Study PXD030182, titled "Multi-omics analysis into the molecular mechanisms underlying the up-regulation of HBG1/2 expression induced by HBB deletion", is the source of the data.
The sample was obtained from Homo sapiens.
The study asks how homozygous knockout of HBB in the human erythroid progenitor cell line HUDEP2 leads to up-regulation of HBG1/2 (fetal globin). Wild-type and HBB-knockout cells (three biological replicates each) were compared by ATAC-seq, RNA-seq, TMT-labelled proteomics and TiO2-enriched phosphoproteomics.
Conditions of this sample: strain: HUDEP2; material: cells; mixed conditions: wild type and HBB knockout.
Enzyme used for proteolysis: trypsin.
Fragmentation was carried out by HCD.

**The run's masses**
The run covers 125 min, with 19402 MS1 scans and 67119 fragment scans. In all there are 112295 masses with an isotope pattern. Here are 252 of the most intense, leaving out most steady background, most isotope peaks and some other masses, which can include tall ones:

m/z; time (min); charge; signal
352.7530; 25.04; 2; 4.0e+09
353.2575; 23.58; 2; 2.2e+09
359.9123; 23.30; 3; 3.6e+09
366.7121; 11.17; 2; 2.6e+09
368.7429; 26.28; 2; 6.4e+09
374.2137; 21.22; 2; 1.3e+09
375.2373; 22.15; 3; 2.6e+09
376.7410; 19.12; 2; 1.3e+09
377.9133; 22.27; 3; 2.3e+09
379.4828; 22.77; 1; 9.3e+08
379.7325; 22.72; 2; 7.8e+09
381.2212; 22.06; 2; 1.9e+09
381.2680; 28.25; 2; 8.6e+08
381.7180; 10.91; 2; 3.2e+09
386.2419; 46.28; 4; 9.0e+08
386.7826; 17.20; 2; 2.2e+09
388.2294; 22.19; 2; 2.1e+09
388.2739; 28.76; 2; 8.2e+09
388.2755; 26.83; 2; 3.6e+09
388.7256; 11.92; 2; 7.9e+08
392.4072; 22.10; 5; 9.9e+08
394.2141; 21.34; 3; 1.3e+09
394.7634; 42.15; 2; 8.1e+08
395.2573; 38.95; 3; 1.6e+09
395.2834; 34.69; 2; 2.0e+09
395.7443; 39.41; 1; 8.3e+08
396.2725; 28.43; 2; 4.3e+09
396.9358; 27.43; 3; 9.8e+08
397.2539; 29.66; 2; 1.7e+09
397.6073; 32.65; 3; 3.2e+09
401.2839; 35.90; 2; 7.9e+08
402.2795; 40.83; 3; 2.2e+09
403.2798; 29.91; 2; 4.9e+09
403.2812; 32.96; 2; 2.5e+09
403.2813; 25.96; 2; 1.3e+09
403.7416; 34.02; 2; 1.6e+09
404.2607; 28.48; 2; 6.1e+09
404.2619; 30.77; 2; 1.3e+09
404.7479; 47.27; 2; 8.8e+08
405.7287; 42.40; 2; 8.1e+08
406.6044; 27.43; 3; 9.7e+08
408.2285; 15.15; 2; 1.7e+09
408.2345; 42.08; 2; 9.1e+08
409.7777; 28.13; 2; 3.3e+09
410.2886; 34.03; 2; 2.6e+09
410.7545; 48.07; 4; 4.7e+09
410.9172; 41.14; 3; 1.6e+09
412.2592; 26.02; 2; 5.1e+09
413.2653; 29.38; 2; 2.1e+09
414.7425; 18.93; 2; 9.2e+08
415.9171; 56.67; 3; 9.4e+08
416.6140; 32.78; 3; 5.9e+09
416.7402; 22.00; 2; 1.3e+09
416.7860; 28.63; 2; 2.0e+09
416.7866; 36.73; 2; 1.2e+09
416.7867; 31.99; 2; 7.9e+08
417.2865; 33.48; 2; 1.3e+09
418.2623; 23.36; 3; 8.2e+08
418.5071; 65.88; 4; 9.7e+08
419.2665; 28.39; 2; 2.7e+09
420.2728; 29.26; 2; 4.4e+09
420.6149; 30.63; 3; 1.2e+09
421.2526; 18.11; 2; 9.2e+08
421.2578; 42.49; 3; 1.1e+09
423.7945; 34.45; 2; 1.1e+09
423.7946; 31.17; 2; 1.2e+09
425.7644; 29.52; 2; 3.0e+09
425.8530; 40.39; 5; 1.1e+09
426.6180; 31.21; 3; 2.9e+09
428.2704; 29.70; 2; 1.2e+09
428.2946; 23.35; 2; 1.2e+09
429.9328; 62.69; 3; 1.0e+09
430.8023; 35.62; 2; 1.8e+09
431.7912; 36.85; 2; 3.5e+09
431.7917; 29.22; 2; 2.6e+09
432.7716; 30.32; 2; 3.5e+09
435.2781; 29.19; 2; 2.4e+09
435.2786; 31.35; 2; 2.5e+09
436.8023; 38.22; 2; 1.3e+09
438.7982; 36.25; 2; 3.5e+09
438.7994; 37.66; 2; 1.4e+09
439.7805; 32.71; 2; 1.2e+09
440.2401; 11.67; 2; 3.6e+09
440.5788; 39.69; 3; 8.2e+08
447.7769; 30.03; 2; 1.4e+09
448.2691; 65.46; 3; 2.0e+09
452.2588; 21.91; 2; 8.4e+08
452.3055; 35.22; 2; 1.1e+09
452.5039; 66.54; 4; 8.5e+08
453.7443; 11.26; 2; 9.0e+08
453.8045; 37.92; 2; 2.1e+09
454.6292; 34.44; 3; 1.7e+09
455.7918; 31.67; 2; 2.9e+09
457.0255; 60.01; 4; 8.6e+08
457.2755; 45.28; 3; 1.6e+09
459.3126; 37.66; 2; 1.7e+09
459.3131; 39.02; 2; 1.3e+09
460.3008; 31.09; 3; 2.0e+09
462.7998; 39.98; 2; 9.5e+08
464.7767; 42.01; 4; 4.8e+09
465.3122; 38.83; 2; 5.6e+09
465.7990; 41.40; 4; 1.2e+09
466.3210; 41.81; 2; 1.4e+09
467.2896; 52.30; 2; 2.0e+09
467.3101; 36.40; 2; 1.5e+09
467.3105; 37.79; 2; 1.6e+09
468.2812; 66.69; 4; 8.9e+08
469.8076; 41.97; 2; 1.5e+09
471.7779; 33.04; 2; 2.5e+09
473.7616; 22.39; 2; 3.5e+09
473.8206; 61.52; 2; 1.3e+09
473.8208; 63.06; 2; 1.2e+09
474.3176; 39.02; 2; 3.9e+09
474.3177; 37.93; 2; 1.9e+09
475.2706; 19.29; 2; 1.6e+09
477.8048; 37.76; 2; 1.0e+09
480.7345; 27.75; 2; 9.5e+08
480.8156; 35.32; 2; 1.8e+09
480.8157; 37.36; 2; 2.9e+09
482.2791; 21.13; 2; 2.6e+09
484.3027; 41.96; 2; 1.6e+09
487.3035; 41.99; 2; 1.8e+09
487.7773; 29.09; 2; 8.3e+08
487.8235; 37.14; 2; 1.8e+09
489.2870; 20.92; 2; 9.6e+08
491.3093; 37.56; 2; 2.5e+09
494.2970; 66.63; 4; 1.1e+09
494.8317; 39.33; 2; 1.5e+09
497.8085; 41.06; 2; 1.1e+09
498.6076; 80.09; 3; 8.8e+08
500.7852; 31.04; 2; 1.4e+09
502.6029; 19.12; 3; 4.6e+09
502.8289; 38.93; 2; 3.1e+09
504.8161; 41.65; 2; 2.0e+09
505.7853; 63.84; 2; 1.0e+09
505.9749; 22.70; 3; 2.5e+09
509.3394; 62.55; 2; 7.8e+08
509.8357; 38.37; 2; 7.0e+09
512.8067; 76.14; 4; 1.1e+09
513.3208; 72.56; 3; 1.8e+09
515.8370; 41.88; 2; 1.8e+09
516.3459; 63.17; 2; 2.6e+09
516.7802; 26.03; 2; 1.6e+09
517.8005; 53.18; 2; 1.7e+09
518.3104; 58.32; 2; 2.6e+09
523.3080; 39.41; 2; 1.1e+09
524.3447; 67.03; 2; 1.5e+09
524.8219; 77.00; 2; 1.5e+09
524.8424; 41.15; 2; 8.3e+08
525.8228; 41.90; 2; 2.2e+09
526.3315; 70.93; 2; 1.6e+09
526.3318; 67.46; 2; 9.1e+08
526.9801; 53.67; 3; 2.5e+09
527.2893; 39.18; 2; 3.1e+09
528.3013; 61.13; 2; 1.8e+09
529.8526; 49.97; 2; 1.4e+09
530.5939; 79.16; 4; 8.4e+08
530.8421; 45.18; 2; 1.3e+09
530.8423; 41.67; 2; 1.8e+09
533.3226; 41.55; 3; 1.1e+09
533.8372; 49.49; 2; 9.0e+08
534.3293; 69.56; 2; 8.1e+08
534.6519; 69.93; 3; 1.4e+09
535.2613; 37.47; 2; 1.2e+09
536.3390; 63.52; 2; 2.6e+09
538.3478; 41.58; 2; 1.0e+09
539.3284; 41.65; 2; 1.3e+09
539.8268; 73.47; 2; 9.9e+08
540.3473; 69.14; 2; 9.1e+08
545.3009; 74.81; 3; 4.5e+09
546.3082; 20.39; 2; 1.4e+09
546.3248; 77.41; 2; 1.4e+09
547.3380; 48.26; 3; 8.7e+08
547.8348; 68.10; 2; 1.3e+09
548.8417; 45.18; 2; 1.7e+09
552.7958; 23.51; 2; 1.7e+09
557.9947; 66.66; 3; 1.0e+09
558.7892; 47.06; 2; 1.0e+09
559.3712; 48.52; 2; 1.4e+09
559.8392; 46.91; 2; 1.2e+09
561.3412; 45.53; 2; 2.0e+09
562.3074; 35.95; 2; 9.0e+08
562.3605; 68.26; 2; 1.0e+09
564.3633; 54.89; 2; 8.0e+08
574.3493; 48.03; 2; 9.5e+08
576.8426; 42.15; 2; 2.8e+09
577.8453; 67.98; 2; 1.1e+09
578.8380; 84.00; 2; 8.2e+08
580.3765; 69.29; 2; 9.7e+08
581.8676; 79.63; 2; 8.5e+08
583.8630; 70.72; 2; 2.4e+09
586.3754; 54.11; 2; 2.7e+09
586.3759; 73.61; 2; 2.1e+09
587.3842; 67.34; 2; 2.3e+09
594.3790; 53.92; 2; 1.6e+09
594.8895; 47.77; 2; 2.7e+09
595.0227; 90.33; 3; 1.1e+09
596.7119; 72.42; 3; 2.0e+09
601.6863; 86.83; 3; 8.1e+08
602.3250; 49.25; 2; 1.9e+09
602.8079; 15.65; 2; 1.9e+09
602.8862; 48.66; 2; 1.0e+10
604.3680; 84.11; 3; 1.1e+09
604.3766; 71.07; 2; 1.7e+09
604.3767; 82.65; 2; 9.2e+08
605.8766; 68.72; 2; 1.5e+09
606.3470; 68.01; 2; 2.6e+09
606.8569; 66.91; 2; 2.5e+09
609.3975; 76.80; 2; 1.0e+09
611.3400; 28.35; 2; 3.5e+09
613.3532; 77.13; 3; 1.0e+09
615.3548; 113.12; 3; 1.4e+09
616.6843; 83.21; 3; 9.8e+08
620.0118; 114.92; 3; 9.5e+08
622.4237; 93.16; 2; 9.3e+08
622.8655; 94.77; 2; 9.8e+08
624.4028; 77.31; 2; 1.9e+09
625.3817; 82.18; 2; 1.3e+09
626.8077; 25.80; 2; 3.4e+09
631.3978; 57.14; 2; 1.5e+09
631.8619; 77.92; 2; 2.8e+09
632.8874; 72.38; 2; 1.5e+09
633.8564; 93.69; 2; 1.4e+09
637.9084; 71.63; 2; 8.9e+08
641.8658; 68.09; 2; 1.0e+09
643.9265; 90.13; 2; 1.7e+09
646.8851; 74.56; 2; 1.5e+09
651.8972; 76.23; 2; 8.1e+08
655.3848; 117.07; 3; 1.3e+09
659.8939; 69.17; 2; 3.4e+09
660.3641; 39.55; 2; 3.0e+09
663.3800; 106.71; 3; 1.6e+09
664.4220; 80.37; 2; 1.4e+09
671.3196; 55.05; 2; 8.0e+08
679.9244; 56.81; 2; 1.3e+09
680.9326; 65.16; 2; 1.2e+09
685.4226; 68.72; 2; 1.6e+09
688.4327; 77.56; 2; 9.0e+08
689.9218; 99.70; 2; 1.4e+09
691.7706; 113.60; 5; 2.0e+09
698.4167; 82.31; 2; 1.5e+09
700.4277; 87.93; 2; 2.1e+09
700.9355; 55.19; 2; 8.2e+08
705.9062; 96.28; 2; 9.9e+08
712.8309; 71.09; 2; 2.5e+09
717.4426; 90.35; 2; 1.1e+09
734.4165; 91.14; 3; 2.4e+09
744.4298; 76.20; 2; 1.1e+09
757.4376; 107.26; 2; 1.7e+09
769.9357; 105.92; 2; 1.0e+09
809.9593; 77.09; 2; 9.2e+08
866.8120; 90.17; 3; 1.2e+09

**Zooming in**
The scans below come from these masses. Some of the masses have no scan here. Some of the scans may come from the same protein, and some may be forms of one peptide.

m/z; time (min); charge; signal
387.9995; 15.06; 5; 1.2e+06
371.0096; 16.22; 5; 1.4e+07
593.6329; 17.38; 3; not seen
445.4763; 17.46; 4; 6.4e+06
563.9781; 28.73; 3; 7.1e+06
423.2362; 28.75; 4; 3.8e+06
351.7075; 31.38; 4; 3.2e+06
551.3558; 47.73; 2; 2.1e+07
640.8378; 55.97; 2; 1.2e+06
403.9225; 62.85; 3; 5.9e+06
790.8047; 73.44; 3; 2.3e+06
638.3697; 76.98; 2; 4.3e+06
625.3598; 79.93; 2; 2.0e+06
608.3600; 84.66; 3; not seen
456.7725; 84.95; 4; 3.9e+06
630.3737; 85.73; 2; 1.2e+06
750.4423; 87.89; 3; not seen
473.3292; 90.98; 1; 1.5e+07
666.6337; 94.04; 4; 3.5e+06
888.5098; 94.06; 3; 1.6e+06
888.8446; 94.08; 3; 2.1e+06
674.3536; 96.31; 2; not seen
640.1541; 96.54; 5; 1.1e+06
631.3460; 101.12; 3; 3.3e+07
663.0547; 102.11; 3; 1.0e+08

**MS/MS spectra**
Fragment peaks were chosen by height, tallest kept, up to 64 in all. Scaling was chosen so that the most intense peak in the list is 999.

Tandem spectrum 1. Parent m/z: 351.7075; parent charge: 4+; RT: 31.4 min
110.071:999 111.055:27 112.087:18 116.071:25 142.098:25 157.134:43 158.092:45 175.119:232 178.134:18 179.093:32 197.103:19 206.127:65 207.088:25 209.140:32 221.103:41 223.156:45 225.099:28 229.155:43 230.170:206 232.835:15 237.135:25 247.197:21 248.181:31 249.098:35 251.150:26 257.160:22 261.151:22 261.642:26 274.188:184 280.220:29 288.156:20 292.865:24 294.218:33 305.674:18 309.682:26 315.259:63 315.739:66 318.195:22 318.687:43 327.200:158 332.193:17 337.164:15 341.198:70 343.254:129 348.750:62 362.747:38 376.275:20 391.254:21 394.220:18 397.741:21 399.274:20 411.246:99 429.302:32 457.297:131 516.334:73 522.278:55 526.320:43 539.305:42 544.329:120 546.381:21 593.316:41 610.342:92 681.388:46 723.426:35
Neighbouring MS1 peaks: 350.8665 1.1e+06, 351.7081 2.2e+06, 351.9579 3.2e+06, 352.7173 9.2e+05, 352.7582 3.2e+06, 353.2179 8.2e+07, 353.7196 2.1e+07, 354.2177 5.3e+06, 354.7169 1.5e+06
Ions assigned: y1+ +R 175.119; y2+ +V 274.188; y3+ +H 411.246; y3++ 206.127; y4+ +Q 539.305; y5+ +A 610.342; y5++ 305.674; y6+ +L 723.426; b1+ +(+229.16)-L 343.254; b2+ +N 457.297; b3+ +S 544.329; b4+ +H 681.388; b4++ 341.198; b5++ +L 397.741; y1-NH3+ 158.092; y2-NH3+ 257.160; y3-NH3+ 394.220; y4-NH3+ 522.278; y4-NH3++ 261.642; y5-NH3+ 593.316; b3-H2O+ 526.320; b4-H2O++ 332.193; a1+ 315.259; a2+ 429.302; a3+ 516.334; int SH-CO 197.103; int SH-H2O 207.088; int HV-CO 209.140; int HL-CO 223.156; int SH 225.099; int HV 237.135; int HL 251.150; int AQH 337.164; imm H 110.071; imm R-NH3 112.087; tag ion 230.170
Likeliest peptide: (+229.16)-LNSHLAQHVR
P(correct): 99%
From: Zinc finger and SCAN domain-containing protein 26 (ZSCAN26, Q16670)

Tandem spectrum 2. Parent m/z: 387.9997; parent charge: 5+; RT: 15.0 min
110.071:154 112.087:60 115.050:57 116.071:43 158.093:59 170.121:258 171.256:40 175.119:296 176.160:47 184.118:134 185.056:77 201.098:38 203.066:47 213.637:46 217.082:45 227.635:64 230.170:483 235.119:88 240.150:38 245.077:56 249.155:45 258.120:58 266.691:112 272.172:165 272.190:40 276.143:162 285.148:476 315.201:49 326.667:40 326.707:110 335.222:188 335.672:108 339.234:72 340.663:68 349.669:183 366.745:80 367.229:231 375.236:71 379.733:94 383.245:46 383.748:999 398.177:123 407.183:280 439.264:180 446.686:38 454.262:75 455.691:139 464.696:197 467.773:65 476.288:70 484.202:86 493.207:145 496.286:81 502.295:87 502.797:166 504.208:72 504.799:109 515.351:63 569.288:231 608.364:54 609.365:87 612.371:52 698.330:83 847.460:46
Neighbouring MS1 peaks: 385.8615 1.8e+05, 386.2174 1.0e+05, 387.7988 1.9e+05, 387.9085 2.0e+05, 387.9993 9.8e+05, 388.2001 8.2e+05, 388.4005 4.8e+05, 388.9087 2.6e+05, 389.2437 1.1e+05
Ions assigned: y1+ +R 175.119; y2++ +K(+229.16) 266.691; y3++ +H 335.222; y4++ +P 383.748; y6++ +GQ 476.288; y7++ +G 504.799; b1+ +(+229.16)-H 367.229; b1++ 184.118; b2+ +S 454.262; b2++ 227.635; b3+ +D 569.288; b3++ 285.148; b4+ +E 698.330; b4++ 349.669; b5++ +N(+0.98) 407.183; b6++ +D 464.696; b7++ +G 493.207; y1-NH3+ 158.093; y2-NH3+ 515.351; y3-NH3++ 326.707; y4-NH3++ 375.236; y5-NH3++ 439.264; y6-NH3++ 467.773; y7-NH3++ 496.286; b3-H2O++ 276.143; b4-H2O++ 340.663; b5-H2O++ 398.177; b6-H2O++ 455.691; b7-H2O++ 484.202; a1+ 339.234; int GG 115.050; int SD-H2O 185.056; int SD 203.066; int DE-CO 217.082; int PH 235.119; int DE 245.077; imm H 110.071; imm R-NH3 112.087; tag ion 230.170
Likeliest peptide: (+229.16)-HSDEN(+0.98)DGGQPHK(+229.16)R
P(correct): 98%
From: Nuclear cap-binding protein subunit 1 (NCBP1, Q09161)

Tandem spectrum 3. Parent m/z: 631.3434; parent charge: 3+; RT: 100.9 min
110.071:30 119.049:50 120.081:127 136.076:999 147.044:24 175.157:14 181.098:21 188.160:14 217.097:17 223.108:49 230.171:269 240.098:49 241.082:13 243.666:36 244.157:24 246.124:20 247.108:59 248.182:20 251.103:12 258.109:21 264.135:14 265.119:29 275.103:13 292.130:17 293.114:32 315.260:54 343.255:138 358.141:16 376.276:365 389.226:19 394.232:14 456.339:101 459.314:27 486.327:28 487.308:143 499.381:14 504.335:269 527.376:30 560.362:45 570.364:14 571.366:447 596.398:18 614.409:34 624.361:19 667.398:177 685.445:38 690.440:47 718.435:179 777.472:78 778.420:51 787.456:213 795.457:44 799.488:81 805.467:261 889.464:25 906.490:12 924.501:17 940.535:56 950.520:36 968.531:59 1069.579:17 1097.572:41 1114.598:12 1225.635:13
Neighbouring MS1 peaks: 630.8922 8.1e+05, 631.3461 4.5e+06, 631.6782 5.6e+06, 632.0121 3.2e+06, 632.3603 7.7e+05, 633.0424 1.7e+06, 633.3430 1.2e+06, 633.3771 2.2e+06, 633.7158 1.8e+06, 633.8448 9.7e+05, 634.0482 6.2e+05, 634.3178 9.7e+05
Ions assigned: y1+ +K(+229.16) 376.276; y2+ +Q 504.335; y3+ +Y 667.398; y4+ +Q 795.457; y5+ +E 924.501; b1+ +(+229.16)-L 343.255; b2+ +L 456.339; b3+ +D 571.366; b4+ +F 718.435; b5+ +S 805.467; b6+ +Y 968.531; b7+ +E 1097.572; b8+ +Q 1225.635; y2-H2O+ 486.327; y2-NH3+ 487.308; y2-NH3++ 244.157; y5-H2O+ 906.490; b5-H2O+ 787.456; b6-H2O+ 950.520; a1+ 315.260; a4+ 690.440; a5+ 777.472; a6+ 940.535; a7+ 1069.579; int SY-CO 223.108; int EQ-H2O 240.098; int SY 251.103; int EQ 258.109; int QY-CO 264.135; int YE-CO 265.119; int YE-H2O 275.103; int QY 292.130; int YE 293.114; imm F 120.081; imm Y 136.076; tag ion 230.171
Likeliest peptide: (+229.16)-LLDFSYEQYQK(+229.16)
P(correct): 99%
From: BOS complex subunit NCLN (NCLN, Q969V3)

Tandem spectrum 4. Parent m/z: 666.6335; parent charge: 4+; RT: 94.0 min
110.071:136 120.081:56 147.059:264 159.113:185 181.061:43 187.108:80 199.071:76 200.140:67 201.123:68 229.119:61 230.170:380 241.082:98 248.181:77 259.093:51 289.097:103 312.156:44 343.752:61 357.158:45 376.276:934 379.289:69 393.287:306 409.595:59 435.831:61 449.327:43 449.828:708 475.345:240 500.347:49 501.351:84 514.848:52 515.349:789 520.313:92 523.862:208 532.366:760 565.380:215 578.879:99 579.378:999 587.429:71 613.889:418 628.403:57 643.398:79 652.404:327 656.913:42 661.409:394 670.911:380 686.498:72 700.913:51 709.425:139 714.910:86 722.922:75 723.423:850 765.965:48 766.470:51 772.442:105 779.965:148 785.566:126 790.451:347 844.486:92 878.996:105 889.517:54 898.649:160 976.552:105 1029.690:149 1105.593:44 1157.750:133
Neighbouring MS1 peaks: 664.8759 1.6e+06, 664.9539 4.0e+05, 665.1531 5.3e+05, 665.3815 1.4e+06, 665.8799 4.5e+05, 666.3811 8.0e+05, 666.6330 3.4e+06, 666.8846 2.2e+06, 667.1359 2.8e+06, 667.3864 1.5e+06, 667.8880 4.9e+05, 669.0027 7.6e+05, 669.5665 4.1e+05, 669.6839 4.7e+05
Ions assigned: y1+ +K[+229.1629] 376.276; y2+ +V 475.345; y3+ +G 532.366; y4+ +E 661.409; y5+ +E 790.451; y6+ +V 889.517; y7+ +S 976.552; y8+ +E 1105.593; b1+ +[+229.1629]-K[+229.1629] 587.429; b2+ +V 686.498; b2++ 343.752; b3+ +V 785.566; b3++ 393.287; b4+ +L 898.649; b4++ 449.828; b5+ +M 1029.690; b5++ 515.349; b6+ +Q 1157.750; b6++ 579.378; b8++ +C[+71.0371]N 723.423; b9++ +I 779.965; b10++ +E 844.486; y4-H2O+ 643.398; y5-H2O+ 772.442; b8-NH3++ 714.910; b11-H2O++ 878.996; int SV-CO 159.113; int SV 187.108; int VE-CO 201.123; int VE 229.119; int EE-H2O 241.082; int EE 259.093; int C[+71.0371]N 289.097; tag ion 230.170
Likeliest peptide: [+229.1629]-K[+229.1629]VVLMQC[+71.0371]NIESVEEGVK[+229.1629]
P(correct): 90%
From: Nuclear receptor-binding protein (NRBP1, Q9UHY1)

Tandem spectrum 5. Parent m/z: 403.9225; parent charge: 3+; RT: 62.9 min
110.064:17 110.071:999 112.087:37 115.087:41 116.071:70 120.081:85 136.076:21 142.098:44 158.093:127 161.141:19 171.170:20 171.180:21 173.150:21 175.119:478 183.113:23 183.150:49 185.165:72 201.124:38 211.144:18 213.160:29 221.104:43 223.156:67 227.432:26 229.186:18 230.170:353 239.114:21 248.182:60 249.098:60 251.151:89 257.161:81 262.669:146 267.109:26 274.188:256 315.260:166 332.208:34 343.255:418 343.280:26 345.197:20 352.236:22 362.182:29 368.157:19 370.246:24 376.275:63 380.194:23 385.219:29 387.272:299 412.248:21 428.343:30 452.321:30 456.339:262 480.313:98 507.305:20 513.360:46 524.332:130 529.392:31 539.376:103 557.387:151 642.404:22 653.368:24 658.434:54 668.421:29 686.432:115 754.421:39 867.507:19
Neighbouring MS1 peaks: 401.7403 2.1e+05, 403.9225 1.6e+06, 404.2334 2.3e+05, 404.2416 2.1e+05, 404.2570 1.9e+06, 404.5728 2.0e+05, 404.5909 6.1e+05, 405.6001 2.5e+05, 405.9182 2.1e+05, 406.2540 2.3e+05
Ions assigned: y1+ +R 175.119; y2+ +V 274.188; y3+ +L 387.272; y4+ +H 524.332; y4++ 262.669; y5+ +E 653.368; y6+ +T 754.421; y7+ +L 867.507; b1+ +(+229.16)-I 343.255; b2+ +L 456.339; b3+ +T 557.387; b4+ +E 686.432; b5++ +H 412.248; y1-NH3+ 158.093; y2-NH3+ 257.161; y3-NH3+ 370.246; y4-NH3+ 507.305; b3-H2O+ 539.376; b4-H2O+ 668.421; a1+ 315.260; a2+ 428.343; a3+ 529.392; a4+ 658.434; int LV-CO 185.165; int LV 213.160; int HL-CO 223.156; int EH-CO 239.114; int EH-H2O 249.098; int HL 251.151; int EH 267.109; int EHL-H2O 362.182; int TEH 368.157; int EHL 380.194; imm H 110.071; imm R-NH3 112.087; tag ion 230.170
Likeliest peptide: (+229.16)-ILTEHLVR
P(correct): 99%
From: Nuclear cap-binding protein subunit 1 (NCBP1, Q09161)

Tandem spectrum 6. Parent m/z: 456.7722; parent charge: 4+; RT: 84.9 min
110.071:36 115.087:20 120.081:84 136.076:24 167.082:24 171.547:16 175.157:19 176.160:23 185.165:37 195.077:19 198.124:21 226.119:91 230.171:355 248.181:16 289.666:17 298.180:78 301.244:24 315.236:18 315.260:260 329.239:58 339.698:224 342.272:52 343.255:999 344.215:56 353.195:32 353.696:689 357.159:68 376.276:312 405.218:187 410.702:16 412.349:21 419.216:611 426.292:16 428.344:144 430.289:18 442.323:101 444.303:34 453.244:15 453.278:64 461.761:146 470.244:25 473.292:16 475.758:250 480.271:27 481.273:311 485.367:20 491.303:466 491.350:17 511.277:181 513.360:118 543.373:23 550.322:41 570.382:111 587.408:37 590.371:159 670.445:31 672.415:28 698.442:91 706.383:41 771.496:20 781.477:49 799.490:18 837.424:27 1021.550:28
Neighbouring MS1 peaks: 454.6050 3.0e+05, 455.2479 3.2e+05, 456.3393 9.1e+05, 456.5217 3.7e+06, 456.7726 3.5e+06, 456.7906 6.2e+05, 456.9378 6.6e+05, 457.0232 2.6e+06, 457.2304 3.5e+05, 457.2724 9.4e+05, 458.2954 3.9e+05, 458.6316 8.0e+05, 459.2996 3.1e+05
Ions assigned: y1+ +K(+229.16) 376.276; y2+ +D 491.303; y3+ +V 590.371; b1+ +(+229.16)-N 344.215; b2+ +H 481.273; b3++ +P 289.666; b4+ +Q 706.383; b4++ 353.696; b5+ +M 837.424; b5++ 419.216; b6++ +I 475.758; b7+ +A 1021.550; b7++ 511.277; y2-H2O+ 473.292; b5-NH3++ 410.702; a2+ 453.278; int PQ-CO 198.124; int PQ 226.119; int PQM 357.159; int PQMI 470.244; imm H 110.071; tag ion 230.171
Likeliest peptide: (+229.16)-NHPQMIAVLVDK(+229.16) with an M+1 precursor
P(correct): 99%
From: Nuclear cap-binding protein subunit 1 (NCBP1, Q09161)

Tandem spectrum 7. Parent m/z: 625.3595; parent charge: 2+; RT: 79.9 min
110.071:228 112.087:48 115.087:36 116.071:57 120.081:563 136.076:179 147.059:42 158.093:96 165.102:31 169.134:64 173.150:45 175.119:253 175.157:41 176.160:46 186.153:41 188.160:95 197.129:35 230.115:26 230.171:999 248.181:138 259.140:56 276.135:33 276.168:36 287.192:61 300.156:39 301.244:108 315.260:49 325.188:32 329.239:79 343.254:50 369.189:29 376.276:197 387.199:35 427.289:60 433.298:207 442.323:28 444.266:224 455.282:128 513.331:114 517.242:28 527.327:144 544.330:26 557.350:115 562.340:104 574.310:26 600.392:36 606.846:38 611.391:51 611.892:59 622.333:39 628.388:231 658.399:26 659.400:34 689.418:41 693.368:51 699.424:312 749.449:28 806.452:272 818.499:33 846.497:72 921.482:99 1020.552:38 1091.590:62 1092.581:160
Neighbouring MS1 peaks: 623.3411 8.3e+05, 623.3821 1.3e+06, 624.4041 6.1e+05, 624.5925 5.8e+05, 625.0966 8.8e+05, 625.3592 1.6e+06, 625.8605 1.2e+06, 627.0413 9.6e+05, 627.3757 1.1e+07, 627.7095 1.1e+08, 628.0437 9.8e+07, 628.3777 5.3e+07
Ions assigned: y1+ +R 175.119; y2+ +T 276.168; y5+ +AFQ 622.333; y6+ +A 693.368; y7+ +L 806.452; y8+ +D 921.482; b1+ +(+229.16)-V 329.239; b2+ +D 444.266; b3+ +L 557.350; b4+ +A 628.388; b5+ +A 699.424; b6+ +F 846.497; y1-NH3+ 158.093; y2-NH3+ 259.140; y3-NH3+ 387.199; a1+ 301.244; a4+ 600.392; a6+ 818.499; int DLA 300.156; imm R-NH3 112.087; imm F 120.081; tag ion 230.171
Likeliest peptide: (+229.16)-VDLAAFQTR
P(correct): 99%
From: mRNA export factor GLE1 (GLE1, Q53GS7)

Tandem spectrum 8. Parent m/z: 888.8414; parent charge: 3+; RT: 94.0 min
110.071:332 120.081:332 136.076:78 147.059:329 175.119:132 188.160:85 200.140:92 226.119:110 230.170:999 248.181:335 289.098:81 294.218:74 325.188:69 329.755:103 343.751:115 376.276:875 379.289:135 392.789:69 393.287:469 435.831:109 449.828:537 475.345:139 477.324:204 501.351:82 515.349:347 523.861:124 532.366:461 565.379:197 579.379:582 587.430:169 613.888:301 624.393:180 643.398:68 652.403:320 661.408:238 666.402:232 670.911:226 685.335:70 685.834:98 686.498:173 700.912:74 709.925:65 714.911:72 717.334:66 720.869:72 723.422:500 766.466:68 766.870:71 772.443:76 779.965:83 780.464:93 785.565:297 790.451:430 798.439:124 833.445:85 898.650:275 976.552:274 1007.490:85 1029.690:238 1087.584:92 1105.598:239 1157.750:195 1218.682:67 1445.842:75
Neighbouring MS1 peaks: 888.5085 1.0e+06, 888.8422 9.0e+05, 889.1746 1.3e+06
Ions assigned: y1+ +K[+229.1629] 376.276; y2+ +V 475.345; y3+ +G 532.366; y4+ +E 661.408; y5+ +E 790.451; y7+ +SV 976.552; y8+ +E 1105.598; y9+ +I 1218.682; b1+ +[+229.1629]-K[+229.1629] 587.430; b1++ 294.218; b2+ +V 686.498; b2++ 343.751; b3+ +V 785.565; b3++ 393.287; b4+ +L 898.650; b4++ 449.828; b5+ +M 1029.690; b5++ 515.349; b6+ +Q 1157.750; b6++ 579.379; b7++ +C[+71.0371] 666.402; b8+ +N 1445.842; b8++ 723.422; b9++ +I 779.965; y4-H2O+ 643.398; y5-H2O+ 772.443; y8-H2O+ 1087.584; b8-NH3++ 714.911; int C[+71.0371]N 289.098; tag ion 230.170; b9++ isotope 780.464
Likeliest peptide: [+229.1629]-K[+229.1629]VVLMQC[+71.0371]NIESVEEGVK[+229.1629] with an M+1 precursor
P(correct): 90%
From: Nuclear receptor-binding protein (NRBP1, Q9UHY1)

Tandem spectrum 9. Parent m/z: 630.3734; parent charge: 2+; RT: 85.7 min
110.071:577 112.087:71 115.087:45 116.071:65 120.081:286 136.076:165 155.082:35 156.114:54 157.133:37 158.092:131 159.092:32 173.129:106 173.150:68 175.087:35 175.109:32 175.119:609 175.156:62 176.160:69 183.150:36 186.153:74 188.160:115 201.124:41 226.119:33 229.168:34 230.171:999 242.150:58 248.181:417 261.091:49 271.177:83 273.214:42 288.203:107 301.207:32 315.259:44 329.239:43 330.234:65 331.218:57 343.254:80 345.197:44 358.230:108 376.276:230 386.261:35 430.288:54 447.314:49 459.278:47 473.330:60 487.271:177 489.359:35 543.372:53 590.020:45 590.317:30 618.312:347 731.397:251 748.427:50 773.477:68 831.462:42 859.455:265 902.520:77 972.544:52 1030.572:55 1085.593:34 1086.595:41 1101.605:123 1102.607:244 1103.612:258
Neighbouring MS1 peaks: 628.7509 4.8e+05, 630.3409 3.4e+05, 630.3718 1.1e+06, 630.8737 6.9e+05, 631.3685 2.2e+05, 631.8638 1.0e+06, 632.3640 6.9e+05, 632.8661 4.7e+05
Ions assigned: y1+ +R 175.119; y2+ +L 288.203; y6+ 773.477; y7+ +E 902.520; b1+ +(+229.16)-Q 358.230; b2+ +E 487.271; b3+ +M 618.312; b4+ +I 731.397; b5+ +Q 859.455; b6+ +L 972.544; y1-NH3+ 158.092; y2-NH3+ 271.177; a1+ 330.234; a2+ 459.278; a3+ 590.317; a5+ 831.462; imm R-NH3 112.087; tag ion 230.171
Likeliest peptide: (+229.16)-QEMIQLLR
P(correct): 99%
From: Kinesin-like protein KIF16B (KIF16B, Q96L93)

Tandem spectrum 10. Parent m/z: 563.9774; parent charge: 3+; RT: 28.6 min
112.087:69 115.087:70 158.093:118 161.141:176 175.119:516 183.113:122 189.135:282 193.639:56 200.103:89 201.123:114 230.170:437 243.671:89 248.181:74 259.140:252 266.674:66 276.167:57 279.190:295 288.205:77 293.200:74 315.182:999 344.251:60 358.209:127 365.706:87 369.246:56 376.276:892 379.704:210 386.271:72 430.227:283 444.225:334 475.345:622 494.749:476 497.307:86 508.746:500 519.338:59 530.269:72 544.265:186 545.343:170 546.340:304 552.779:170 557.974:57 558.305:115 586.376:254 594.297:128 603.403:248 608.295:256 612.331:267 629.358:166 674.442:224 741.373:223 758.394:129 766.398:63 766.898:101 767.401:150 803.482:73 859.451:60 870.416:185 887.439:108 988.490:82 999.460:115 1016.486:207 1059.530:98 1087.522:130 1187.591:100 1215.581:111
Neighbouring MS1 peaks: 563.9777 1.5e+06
Ions assigned: y1+ +K(+229.16) 376.276; y2+ +V 475.345; y3+ +Q 603.403; y4+ +A 674.442; y5+ +E 803.482; b1+ +(+229.16)-R 386.271; b1++ 193.639; b3+ +QD 629.358; b3++ 315.182; b4+ +E 758.394; b4++ 379.704; b5+ +E 887.439; b5++ 444.225; b6+ +E 1016.486; b6++ 508.746; b7+ +A 1087.522; b7++ 544.265; b8+ +Q 1215.581; b8++ 608.295; y3-NH3+ 586.376; b2-NH3+ 497.307; b3-NH3+ 612.331; b4-NH3+ 741.373; b5-NH3+ 870.416; b6-NH3+ 999.460; a5+ 859.451; a6+ 988.490; a7+ 1059.530; a8+ 1187.591; precursor-H2O+++ 557.974; precursor-NH3+++ 558.305; int AQ 200.103; imm R-NH3 112.087; tag ion 230.170
Likeliest peptide: (+229.16)-RQDEEEAQVK(+229.16)
P(correct): 99%
From: mRNA export factor GLE1 (GLE1, Q53GS7)

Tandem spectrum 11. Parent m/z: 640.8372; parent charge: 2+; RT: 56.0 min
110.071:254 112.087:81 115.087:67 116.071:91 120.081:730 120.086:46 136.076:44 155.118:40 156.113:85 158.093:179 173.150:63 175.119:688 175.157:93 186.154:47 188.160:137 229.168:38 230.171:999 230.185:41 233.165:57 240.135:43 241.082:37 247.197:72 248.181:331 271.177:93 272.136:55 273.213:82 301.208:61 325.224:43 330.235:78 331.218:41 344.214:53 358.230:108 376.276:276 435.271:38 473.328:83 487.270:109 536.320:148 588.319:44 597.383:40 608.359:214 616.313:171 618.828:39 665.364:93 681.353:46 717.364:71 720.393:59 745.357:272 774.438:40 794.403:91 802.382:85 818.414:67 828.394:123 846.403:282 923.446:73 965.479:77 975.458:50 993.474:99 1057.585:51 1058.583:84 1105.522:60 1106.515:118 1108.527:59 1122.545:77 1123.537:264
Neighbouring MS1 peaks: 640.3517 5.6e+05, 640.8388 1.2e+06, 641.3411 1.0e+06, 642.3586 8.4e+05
Ions assigned: y1+ +R 175.119; y3+ +FL 435.271; y4+ +T 536.320; y5+ +E 665.364; y6+ +E 794.403; y7+ +E 923.446; b1+ +(+229.16)-Q 358.230; b2+ +E 487.270; b3+ +E 616.313; b4+ +E 745.357; b5+ +T 846.403; b6+ +F 993.474; y1-NH3+ 158.093; y2-NH3+ 271.177; b5-H2O+ 828.394; b6-H2O+ 975.458; a1+ 330.235; a3+ 588.319; a4+ 717.364; a5+ 818.414; a6+ 965.479; imm R-NH3 112.087; imm F 120.081; tag ion 230.171
Likeliest peptide: (+229.16)-QEEETFLR
P(correct): 99%
From: Kinesin-like protein KIF16B (KIF16B, Q96L93)

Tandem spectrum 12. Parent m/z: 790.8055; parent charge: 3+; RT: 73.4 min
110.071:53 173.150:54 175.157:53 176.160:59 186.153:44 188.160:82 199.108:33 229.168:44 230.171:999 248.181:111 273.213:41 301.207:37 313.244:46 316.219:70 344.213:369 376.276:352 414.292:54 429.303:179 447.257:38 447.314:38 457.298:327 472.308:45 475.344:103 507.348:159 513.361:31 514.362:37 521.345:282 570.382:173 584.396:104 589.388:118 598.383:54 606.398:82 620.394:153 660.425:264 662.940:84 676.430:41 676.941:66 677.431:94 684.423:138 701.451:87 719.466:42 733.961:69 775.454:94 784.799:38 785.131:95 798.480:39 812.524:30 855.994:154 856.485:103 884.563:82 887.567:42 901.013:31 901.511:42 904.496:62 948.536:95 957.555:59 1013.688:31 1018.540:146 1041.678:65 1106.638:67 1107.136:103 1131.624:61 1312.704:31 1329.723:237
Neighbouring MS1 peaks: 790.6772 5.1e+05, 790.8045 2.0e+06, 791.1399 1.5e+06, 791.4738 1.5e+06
Ions assigned: y1+ +K(+229.16) 376.276; y2+ +V 475.344; y3+ +N 589.388; y4+ +A 660.425; y5+ +D 775.454; y6+ +E 904.496; y7+ +N 1018.540; y8+ +I 1131.624; y10+ +PT 1329.723; y12++ +NK(+229.16) 901.013; y13++ +I 957.555; b1+ +(+229.16)-N 344.213; b2+ +I 457.298; b3+ +I 570.382; b4+ +N 684.423; b5+ +K(+229.16) 1041.678; b5++ 521.345; b7++ +PT 620.394; b8++ +I 676.941; b9++ +N 733.961; b10++ +E 798.480; b11++ +D 855.994; b13++ +AN 948.536; y10-NH3+ 1312.704; a1+ 316.219; a2+ 429.303; a5+ 1013.688; precursor-H2O+++ 784.799; precursor-NH3+++ 785.131; int PT 199.108; int NK(+229.16) 472.308; tag ion 230.171; y12++ isotope 901.511
Likeliest peptide: (+229.16)-NIINK(+229.16)PTINEDANVK(+229.16)
P(correct): 99%
From: Kinesin-like protein KIF16B (KIF16B, Q96L93)

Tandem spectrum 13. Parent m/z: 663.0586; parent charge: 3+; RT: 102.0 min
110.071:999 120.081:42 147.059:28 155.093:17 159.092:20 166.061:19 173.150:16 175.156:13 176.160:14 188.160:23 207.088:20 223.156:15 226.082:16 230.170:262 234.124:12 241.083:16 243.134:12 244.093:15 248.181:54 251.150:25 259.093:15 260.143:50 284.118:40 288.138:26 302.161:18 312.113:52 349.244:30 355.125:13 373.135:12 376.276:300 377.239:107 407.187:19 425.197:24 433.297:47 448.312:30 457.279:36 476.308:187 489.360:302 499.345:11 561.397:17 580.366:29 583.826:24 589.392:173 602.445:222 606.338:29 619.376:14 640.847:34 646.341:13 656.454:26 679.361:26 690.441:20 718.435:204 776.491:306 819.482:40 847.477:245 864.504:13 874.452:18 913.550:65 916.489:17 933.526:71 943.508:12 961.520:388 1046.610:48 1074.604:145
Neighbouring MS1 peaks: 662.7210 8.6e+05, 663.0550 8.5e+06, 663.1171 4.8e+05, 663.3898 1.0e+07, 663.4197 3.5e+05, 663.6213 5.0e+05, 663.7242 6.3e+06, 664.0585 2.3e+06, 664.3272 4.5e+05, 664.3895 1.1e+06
Ions assigned: y1+ +K[+229.1629] 376.276; y2+ +I 489.360; y3+ +I 602.445; y4+ +C[+71.0371] 776.491; y5+ +H 913.550; y5++ 457.279; b1+ +[+229.1629]-F 377.239; b2+ +V 476.308; b3+ +I 589.392; b4+ +E 718.435; b5+ +E 847.477; b6+ +N 961.520; b7+ +L 1074.604; b8++ +H 606.338; b6-H2O+ 943.508; a1+ 349.244; a2+ 448.312; a3+ 561.397; a4+ 690.441; a5+ 819.482; a6+ 933.526; a7+ 1046.610; int LH-CO 223.156; int EN-H2O 226.082; int EE-H2O 241.083; int IE 243.134; int EN 244.093; int LH 251.150; int EE 259.093; int C[+71.0371]I-CO 260.143; int HC[+71.0371]-CO 284.118; int C[+71.0371]I 288.138; int HC[+71.0371] 312.113; int EEN-H2O 355.125; int EEN 373.135; int LHC[+71.0371] 425.197; imm H 110.071; imm F 120.081; tag ion 230.170
Likeliest peptide: [+229.1629]-FVIEENLHC[+71.0371]IIK[+229.1629]
P(correct): 90%
From: Nuclear cap-binding protein subunit 1 (NCBP1, Q09161)

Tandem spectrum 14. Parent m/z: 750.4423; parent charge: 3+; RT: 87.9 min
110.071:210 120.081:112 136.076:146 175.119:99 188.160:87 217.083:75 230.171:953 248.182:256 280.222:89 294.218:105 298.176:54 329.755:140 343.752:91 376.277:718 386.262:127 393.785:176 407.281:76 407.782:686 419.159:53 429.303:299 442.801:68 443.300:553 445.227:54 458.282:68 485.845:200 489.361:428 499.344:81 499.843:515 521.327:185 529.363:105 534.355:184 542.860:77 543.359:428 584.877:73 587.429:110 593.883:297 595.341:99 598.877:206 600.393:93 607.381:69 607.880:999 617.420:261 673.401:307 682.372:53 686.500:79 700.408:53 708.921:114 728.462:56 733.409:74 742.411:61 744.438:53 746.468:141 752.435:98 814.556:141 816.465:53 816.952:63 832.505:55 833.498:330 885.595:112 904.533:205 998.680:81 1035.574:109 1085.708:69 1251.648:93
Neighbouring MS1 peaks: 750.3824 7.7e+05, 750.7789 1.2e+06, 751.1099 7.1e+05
Ions assigned: y1+ +K(+229.16) 376.277; y2+ +L 489.361; y3+ +Q 617.420; y4+ +E 746.468; y5+ +S 833.498; y6+ +A 904.533; y7+ +M 1035.574; y9+ +SE 1251.648; b1+ +(+229.16)-K(+229.16) 587.429; b1++ 294.218; b2+ +V 686.500; b2++ 343.752; b3+ +Q 814.556; b3++ 407.782; b4+ +A 885.595; b4++ 443.300; b5+ +L 998.680; b5++ 499.843; b6+ +S 1085.708; b6++ 543.359; b7++ +E 607.880; b8++ +M 673.401; b9++ +A 708.921; b10++ +S 752.435; b11++ +E 816.952; y3-NH3+ 600.393; y5-NH3+ 816.465; b6-H2O++ 534.355; b7-H2O++ 598.877; b9-NH3++ 700.408; precursor-H2O+++ 744.438; int SE 217.083; int SEMA 419.159; tag ion 230.171
Likeliest peptide: (+229.16)-K(+229.16)VQALSEMASEQLK(+229.16)
P(correct): 99%
From: mRNA export factor GLE1 (GLE1, Q53GS7)

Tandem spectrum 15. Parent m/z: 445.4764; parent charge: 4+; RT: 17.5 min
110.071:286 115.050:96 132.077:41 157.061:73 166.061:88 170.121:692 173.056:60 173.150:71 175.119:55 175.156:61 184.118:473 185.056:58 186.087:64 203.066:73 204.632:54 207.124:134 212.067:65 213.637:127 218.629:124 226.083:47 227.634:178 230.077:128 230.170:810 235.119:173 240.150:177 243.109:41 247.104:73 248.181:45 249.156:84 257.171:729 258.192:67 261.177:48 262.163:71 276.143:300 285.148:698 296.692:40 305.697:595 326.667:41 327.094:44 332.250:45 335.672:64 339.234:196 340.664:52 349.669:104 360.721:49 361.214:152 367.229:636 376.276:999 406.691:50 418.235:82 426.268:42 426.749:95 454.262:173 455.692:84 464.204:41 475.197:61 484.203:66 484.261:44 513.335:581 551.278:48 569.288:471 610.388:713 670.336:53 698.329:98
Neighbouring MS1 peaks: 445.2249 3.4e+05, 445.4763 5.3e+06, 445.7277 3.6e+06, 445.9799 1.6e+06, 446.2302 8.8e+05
Relative to scan 2, this peptide measures about 157.09 Da lighter. Shared peaks include that scan's b1+, b1++, b2+, b2++, b3+, b3++, b4+ and b4++.
Ions assigned: y1+ +K(+229.16) 376.276; y2+ +H 513.335; y2++ 257.171; y3+ +P 610.388; y3++ 305.697; y6++ +GGQ 426.749; y7++ +D 484.261; b1+ +(+229.16)-H 367.229; b1++ 184.118; b2+ +S 454.262; b2++ 227.634; b3+ +D 569.288; b3++ 285.148; b4+ +E 698.329; b4++ 349.669; b5++ +N 406.691; b6++ +D 464.204; y4-NH3++ 361.214; y6-NH3++ 418.235; b2-H2O++ 218.629; b3-H2O+ 551.278; b3-H2O++ 276.143; b4-H2O++ 340.664; b6-NH3++ 455.692; b7-NH3++ 484.203; a1+ 339.234; a2+ 426.268; a4+ 670.336; int GG 115.050; int DG 173.056; int SD-H2O 185.056; int GQ 186.087; int SD 203.066; int PH-CO 207.124; int ND 230.077; int PH 235.119; int GGQ 243.109; imm H 110.071; tag ion 230.170
Likeliest peptide: (+229.16)-HSDENDGGQPHK(+229.16)
P(correct): 99%
From: Nuclear cap-binding protein subunit 1 (NCBP1, Q09161)

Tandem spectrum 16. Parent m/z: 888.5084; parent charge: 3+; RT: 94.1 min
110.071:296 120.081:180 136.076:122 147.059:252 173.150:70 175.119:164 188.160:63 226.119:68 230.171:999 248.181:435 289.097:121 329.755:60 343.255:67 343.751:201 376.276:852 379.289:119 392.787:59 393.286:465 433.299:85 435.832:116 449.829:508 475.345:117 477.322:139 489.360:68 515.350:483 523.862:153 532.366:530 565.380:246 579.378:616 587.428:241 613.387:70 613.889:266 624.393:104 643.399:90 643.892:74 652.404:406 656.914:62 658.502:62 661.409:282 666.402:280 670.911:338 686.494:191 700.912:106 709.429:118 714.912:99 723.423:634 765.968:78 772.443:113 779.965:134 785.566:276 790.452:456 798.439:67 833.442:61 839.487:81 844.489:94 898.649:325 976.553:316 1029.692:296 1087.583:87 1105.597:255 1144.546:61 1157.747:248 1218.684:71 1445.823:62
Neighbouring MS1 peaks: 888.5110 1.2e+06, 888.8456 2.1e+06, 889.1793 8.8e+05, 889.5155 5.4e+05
The same neutral mass as scan 4, in a different charge state and at about the same time. The peaks in common include scan 4's b10++, y1+, y2+, y3+, y4+, y5+, y7+ and y8+.
Ions assigned: y1+ +K[+229.1629] 376.276; y2+ +V 475.345; y3+ +G 532.366; y4+ +E 661.409; y5+ +E 790.452; y7+ +SV 976.553; y8+ +E 1105.597; y9+ +I 1218.684; b1+ +[+229.1629]-K[+229.1629] 587.428; b2+ +V 686.494; b2++ 343.751; b3+ +V 785.566; b3++ 393.286; b4+ +L 898.649; b4++ 449.829; b5+ +M 1029.692; b5++ 515.350; b6+ +Q 1157.747; b6++ 579.378; b7++ +C[+71.0371] 666.402; b8++ +N 723.423; b9++ +I 779.965; b10++ +E 844.489; y4-H2O+ 643.399; y5-H2O+ 772.443; y8-H2O+ 1087.583; b8-NH3++ 714.912; a2+ 658.502; int C[+71.0371]N 289.097; tag ion 230.171
Likeliest peptide: [+229.1629]-K[+229.1629]VVLMQC[+71.0371]NIESVEEGVK[+229.1629]
P(correct): 90%
From: Nuclear receptor-binding protein (NRBP1, Q9UHY1)

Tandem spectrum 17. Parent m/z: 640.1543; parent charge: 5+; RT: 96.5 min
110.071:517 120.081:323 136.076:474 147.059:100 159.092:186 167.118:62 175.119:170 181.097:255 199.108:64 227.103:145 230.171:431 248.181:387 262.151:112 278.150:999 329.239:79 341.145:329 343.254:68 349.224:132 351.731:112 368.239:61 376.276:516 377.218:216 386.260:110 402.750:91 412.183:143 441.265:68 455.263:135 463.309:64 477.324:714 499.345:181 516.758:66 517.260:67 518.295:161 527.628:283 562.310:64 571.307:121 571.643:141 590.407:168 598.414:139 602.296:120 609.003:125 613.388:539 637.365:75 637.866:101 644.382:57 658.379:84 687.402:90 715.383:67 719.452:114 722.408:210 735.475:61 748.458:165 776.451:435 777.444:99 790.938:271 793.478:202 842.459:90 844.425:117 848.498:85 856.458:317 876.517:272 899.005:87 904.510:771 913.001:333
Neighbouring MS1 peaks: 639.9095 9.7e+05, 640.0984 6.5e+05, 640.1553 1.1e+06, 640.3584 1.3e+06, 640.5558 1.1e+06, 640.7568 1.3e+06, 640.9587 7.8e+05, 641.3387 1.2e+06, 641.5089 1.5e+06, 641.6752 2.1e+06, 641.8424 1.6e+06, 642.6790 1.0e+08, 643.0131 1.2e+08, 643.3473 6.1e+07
Ions assigned: y1+ +K[+229.1629] 376.276; y2+ +T 477.324; y3+ +I 590.407; y4+ +E 719.452; y5+ +E 848.498; b1+ +[+229.1629]-L 343.254; b4+ +LAA 598.414; b5+ +H 735.475; b5++ 368.239; b6++ +C[+71.0371] 455.263; b10++ 658.379; b11++ +Q 722.408; b12++ +H 790.938; b12+++ 527.628; b13++ +M 856.458; b13+++ 571.307; b14++ +I 913.001; b14+++ 609.003; int PEN 341.145; int PENA 412.183; imm H 110.071; tag ion 230.171; b13+++ isotope 571.643
Likeliest peptide: [+229.1629]-LLAAHC[+71.0371]IVGHQHMIPENALEEITK[+229.1629]
P(correct): 90%
From: Nuclear receptor-binding protein (NRBP1, Q9UHY1)

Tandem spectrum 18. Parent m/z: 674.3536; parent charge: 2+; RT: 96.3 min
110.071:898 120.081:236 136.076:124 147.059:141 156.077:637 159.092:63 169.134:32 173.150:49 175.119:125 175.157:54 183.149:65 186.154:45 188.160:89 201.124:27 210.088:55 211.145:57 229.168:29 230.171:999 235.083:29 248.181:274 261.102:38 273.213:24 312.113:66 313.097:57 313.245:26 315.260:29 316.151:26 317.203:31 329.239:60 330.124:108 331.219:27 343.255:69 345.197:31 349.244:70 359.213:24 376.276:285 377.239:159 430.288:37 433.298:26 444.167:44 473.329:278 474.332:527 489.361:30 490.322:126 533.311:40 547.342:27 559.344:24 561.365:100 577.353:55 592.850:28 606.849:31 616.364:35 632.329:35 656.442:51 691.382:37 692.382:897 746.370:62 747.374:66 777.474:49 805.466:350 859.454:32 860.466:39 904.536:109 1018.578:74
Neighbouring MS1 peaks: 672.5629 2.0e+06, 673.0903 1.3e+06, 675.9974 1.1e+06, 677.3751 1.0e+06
Ions assigned: y1+ +H 156.077; y2+ +C[+71.0371] 330.124; y3+ +N 444.167; b1+ +[+229.1629]-F 377.239; b2+ +L 490.322; b3+ +S 577.353; b4+ +D 692.382; b5+ +L 805.466; b6+ +V 904.536; b7+ +N 1018.578; y2-H2O+ 312.113; b3-H2O+ 559.344; a1+ 349.244; a5+ 777.474; int LS 201.124; int LSD 316.151; imm H 110.071; imm F 120.081; tag ion 230.171
Likeliest peptide: [+229.1629]-FLSDLVNC[+71.0371]H
P(correct): 90%
From: Nuclear cap-binding protein subunit 1 (NCBP1, Q09161)

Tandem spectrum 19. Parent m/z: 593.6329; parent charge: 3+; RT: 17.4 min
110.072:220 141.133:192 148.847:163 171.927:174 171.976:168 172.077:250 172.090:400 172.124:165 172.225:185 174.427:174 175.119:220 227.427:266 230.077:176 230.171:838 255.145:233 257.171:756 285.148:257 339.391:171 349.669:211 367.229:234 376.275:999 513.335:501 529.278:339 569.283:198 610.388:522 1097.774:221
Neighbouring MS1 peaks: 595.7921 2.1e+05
The same neutral mass as scan 15, in a different charge state and at about the same time. Recurring here: that scan's b1+, b3+, b3++, b4++, y1+, y2+, y2++ and y3+.
Ions assigned: y1+ +K(+229.16) 376.275; y2+ +H 513.335; y2++ 257.171; y3+ +P 610.388; b1+ +(+229.16)-H 367.229; b3+ +SD 569.283; b3++ 285.148; b4++ +E 349.669; int ND 230.077; imm H 110.072; tag ion 230.171
Likeliest peptide: (+229.16)-HSDENDGGQPHK(+229.16)
P(correct): 99%
From: Nuclear cap-binding protein subunit 1 (NCBP1, Q09161)

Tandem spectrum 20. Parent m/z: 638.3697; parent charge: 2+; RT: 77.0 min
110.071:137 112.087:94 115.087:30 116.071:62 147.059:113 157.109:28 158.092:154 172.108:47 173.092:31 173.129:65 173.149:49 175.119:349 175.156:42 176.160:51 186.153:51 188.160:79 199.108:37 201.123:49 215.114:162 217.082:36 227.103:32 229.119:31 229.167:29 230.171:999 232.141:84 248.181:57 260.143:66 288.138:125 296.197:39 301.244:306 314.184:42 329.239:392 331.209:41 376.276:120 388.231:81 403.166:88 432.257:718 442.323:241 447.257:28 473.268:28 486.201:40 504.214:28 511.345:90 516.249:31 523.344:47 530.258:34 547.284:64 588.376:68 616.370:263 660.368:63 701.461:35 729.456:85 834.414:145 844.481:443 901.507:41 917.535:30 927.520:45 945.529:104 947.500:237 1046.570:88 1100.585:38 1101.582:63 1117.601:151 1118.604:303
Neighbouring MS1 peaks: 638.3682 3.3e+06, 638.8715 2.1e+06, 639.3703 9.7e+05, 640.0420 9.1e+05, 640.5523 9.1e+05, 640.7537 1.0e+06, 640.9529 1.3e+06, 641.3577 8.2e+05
Ions assigned: y1+ +R 175.119; y2+ +G 232.141; y3+ +V 331.209; y4+ +T 432.257; y5+ +D 547.284; y6+ +L 660.368; y7+ +C[+71.0371] 834.414; y8+ +L 947.500; b1+ +[+229.1629]-V 329.239; b2+ +L 442.323; b3+ +C[+71.0371] 616.370; b4+ +L 729.456; b5+ +D 844.481; b6+ +T 945.529; y1-H2O+ 157.109; y1-NH3+ 158.092; y2-NH3+ 215.114; y3-NH3+ 314.184; y5-NH3+ 530.258; b6-H2O+ 927.520; a1+ 301.244; a3+ 588.376; a4+ 701.461; a6+ 917.535; int TV-CO 173.129; int TV 201.123; int DT 217.082; int LD 229.119; int LC[+71.0371]-CO 260.143; int LC[+71.0371] 288.138; int C[+71.0371]LD 403.166; int C[+71.0371]LDT 504.214; int LC[+71.0371]LD 516.249; imm R-NH3 112.087; tag ion 230.171
Likeliest peptide: [+229.1629]-VLC[+71.0371]LDTVGR
P(correct): 90%
From: BOS complex subunit NCLN (NCLN, Q969V3)

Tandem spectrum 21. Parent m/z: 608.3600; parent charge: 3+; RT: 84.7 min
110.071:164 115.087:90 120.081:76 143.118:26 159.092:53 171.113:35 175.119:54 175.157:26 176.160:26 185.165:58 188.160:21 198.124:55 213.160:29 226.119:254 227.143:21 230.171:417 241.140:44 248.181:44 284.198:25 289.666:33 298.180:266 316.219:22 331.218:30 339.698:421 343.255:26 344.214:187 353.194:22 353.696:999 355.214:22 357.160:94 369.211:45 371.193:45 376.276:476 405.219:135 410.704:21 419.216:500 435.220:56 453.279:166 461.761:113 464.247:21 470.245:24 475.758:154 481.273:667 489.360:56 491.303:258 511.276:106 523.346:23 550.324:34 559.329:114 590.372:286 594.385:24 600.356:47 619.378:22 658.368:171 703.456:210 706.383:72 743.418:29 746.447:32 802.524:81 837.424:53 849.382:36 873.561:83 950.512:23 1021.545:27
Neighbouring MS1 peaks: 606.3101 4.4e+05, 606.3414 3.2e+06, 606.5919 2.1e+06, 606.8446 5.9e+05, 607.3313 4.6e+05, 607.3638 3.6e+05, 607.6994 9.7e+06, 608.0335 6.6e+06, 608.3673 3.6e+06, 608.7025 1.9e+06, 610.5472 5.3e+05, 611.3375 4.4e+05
Ions assigned: y1+ +K(+229.16) 376.276; y2+ +D 491.303; y3+ +V 590.372; y4+ +L 703.456; y5+ +V 802.524; y6+ +A 873.561; b1+ +(+229.16)-N 344.214; b2+ +H 481.273; b2++ 241.140; b3++ +P 289.666; b4+ +Q 706.383; b4++ 353.696; b5+ +M 837.424; b5++ 419.216; b6+ +I 950.512; b6++ 475.758; b7+ +A 1021.545; b7++ 511.276; b2-NH3+ 464.247; b5-NH3++ 410.704; b10-NH3++ 658.368; a1+ 316.219; a2+ 453.279; int AV-CO 143.118; int AV 171.113; int VL-CO 185.165; int PQ-CO 198.124; int VL 213.160; int PQ 226.119; int IAV 284.198; int PQM 357.160; int PQMI 470.245; imm H 110.071; tag ion 230.171
Likeliest peptide: (+229.16)-NHPQMIAVLVDK(+229.16)
P(correct): 99%
From: Nuclear cap-binding protein subunit 1 (NCBP1, Q09161)

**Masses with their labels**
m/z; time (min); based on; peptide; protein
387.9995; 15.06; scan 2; (+229.16)-HSDEN(+0.98)DGGQPHK(+229.16)R; NCBP1
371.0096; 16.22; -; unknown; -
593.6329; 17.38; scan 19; (+229.16)-HSDENDGGQPHK(+229.16); NCBP1
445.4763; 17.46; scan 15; (+229.16)-HSDENDGGQPHK(+229.16); NCBP1
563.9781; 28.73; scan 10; (+229.16)-RQDEEEAQVK(+229.16); GLE1
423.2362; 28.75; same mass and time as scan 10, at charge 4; (+229.16)-RQDEEEAQVK(+229.16); GLE1
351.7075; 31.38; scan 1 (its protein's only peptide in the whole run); (+229.16)-LNSHLAQHVR; ZSCAN26 (rests on one peptide)
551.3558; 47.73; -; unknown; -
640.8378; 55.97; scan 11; (+229.16)-QEEETFLR; KIF16B
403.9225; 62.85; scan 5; (+229.16)-ILTEHLVR; NCBP1
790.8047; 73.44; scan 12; (+229.16)-NIINK(+229.16)PTINEDANVK(+229.16); KIF16B
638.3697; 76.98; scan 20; [+229.1629]-VLC[+71.0371]LDTVGR; NCLN
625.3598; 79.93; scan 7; (+229.16)-VDLAAFQTR; GLE1
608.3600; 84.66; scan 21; (+229.16)-NHPQMIAVLVDK(+229.16); NCBP1
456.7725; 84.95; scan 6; (+229.16)-NHPQMIAVLVDK(+229.16) with an M+1 precursor; NCBP1
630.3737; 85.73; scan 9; (+229.16)-QEMIQLLR; KIF16B
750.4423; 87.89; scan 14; (+229.16)-K(+229.16)VQALSEMASEQLK(+229.16); GLE1
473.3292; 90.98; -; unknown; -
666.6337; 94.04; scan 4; [+229.1629]-K[+229.1629]VVLMQC[+71.0371]NIESVEEGVK[+229.1629]; NRBP1
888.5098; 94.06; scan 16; [+229.1629]-K[+229.1629]VVLMQC[+71.0371]NIESVEEGVK[+229.1629]; NRBP1
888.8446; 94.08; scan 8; [+229.1629]-K[+229.1629]VVLMQC[+71.0371]NIESVEEGVK[+229.1629] with an M+1 precursor; NRBP1
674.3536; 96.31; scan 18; [+229.1629]-FLSDLVNC[+71.0371]H; NCBP1
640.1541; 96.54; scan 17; [+229.1629]-LLAAHC[+71.0371]IVGHQHMIPENALEEITK[+229.1629]; NRBP1
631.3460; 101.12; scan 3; (+229.16)-LLDFSYEQYQK(+229.16); NCLN
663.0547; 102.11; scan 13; [+229.1629]-FVIEENLHC[+71.0371]IIK[+229.1629]; NCBP1

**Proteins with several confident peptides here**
- Scans 2, 5, 6, 13, 15, 18, 19 and 21: 6 peptides of Nuclear cap-binding protein subunit 1 (NCBP1, Q09161). These scans cover residues 6-18, 130-138, 312-323, 596-607 and 720-727 of its 790 residues.
- Scans 3 and 20: 2 peptides of BOS complex subunit NCLN (NCLN, Q969V3). These scans cover residues 89-99 and 308-316 of its 563 residues.
- Scans 4, 8, 16 and 17: 2 peptides of Nuclear receptor-binding protein (NRBP1, Q9UHY1). These scans cover residues 335-358 and 443-459 of its 535 residues.
- Scans 7, 10 and 14: 3 peptides of mRNA export factor GLE1 (GLE1, Q53GS7). These scans cover residues 157-170, 274-282 and 338-347 of its 698 residues.
- Scans 9, 11 and 12: 3 peptides of Kinesin-like protein KIF16B (KIF16B, Q96L93). These scans cover residues 357-371, 697-704 and 773-780 of its 1317 residues.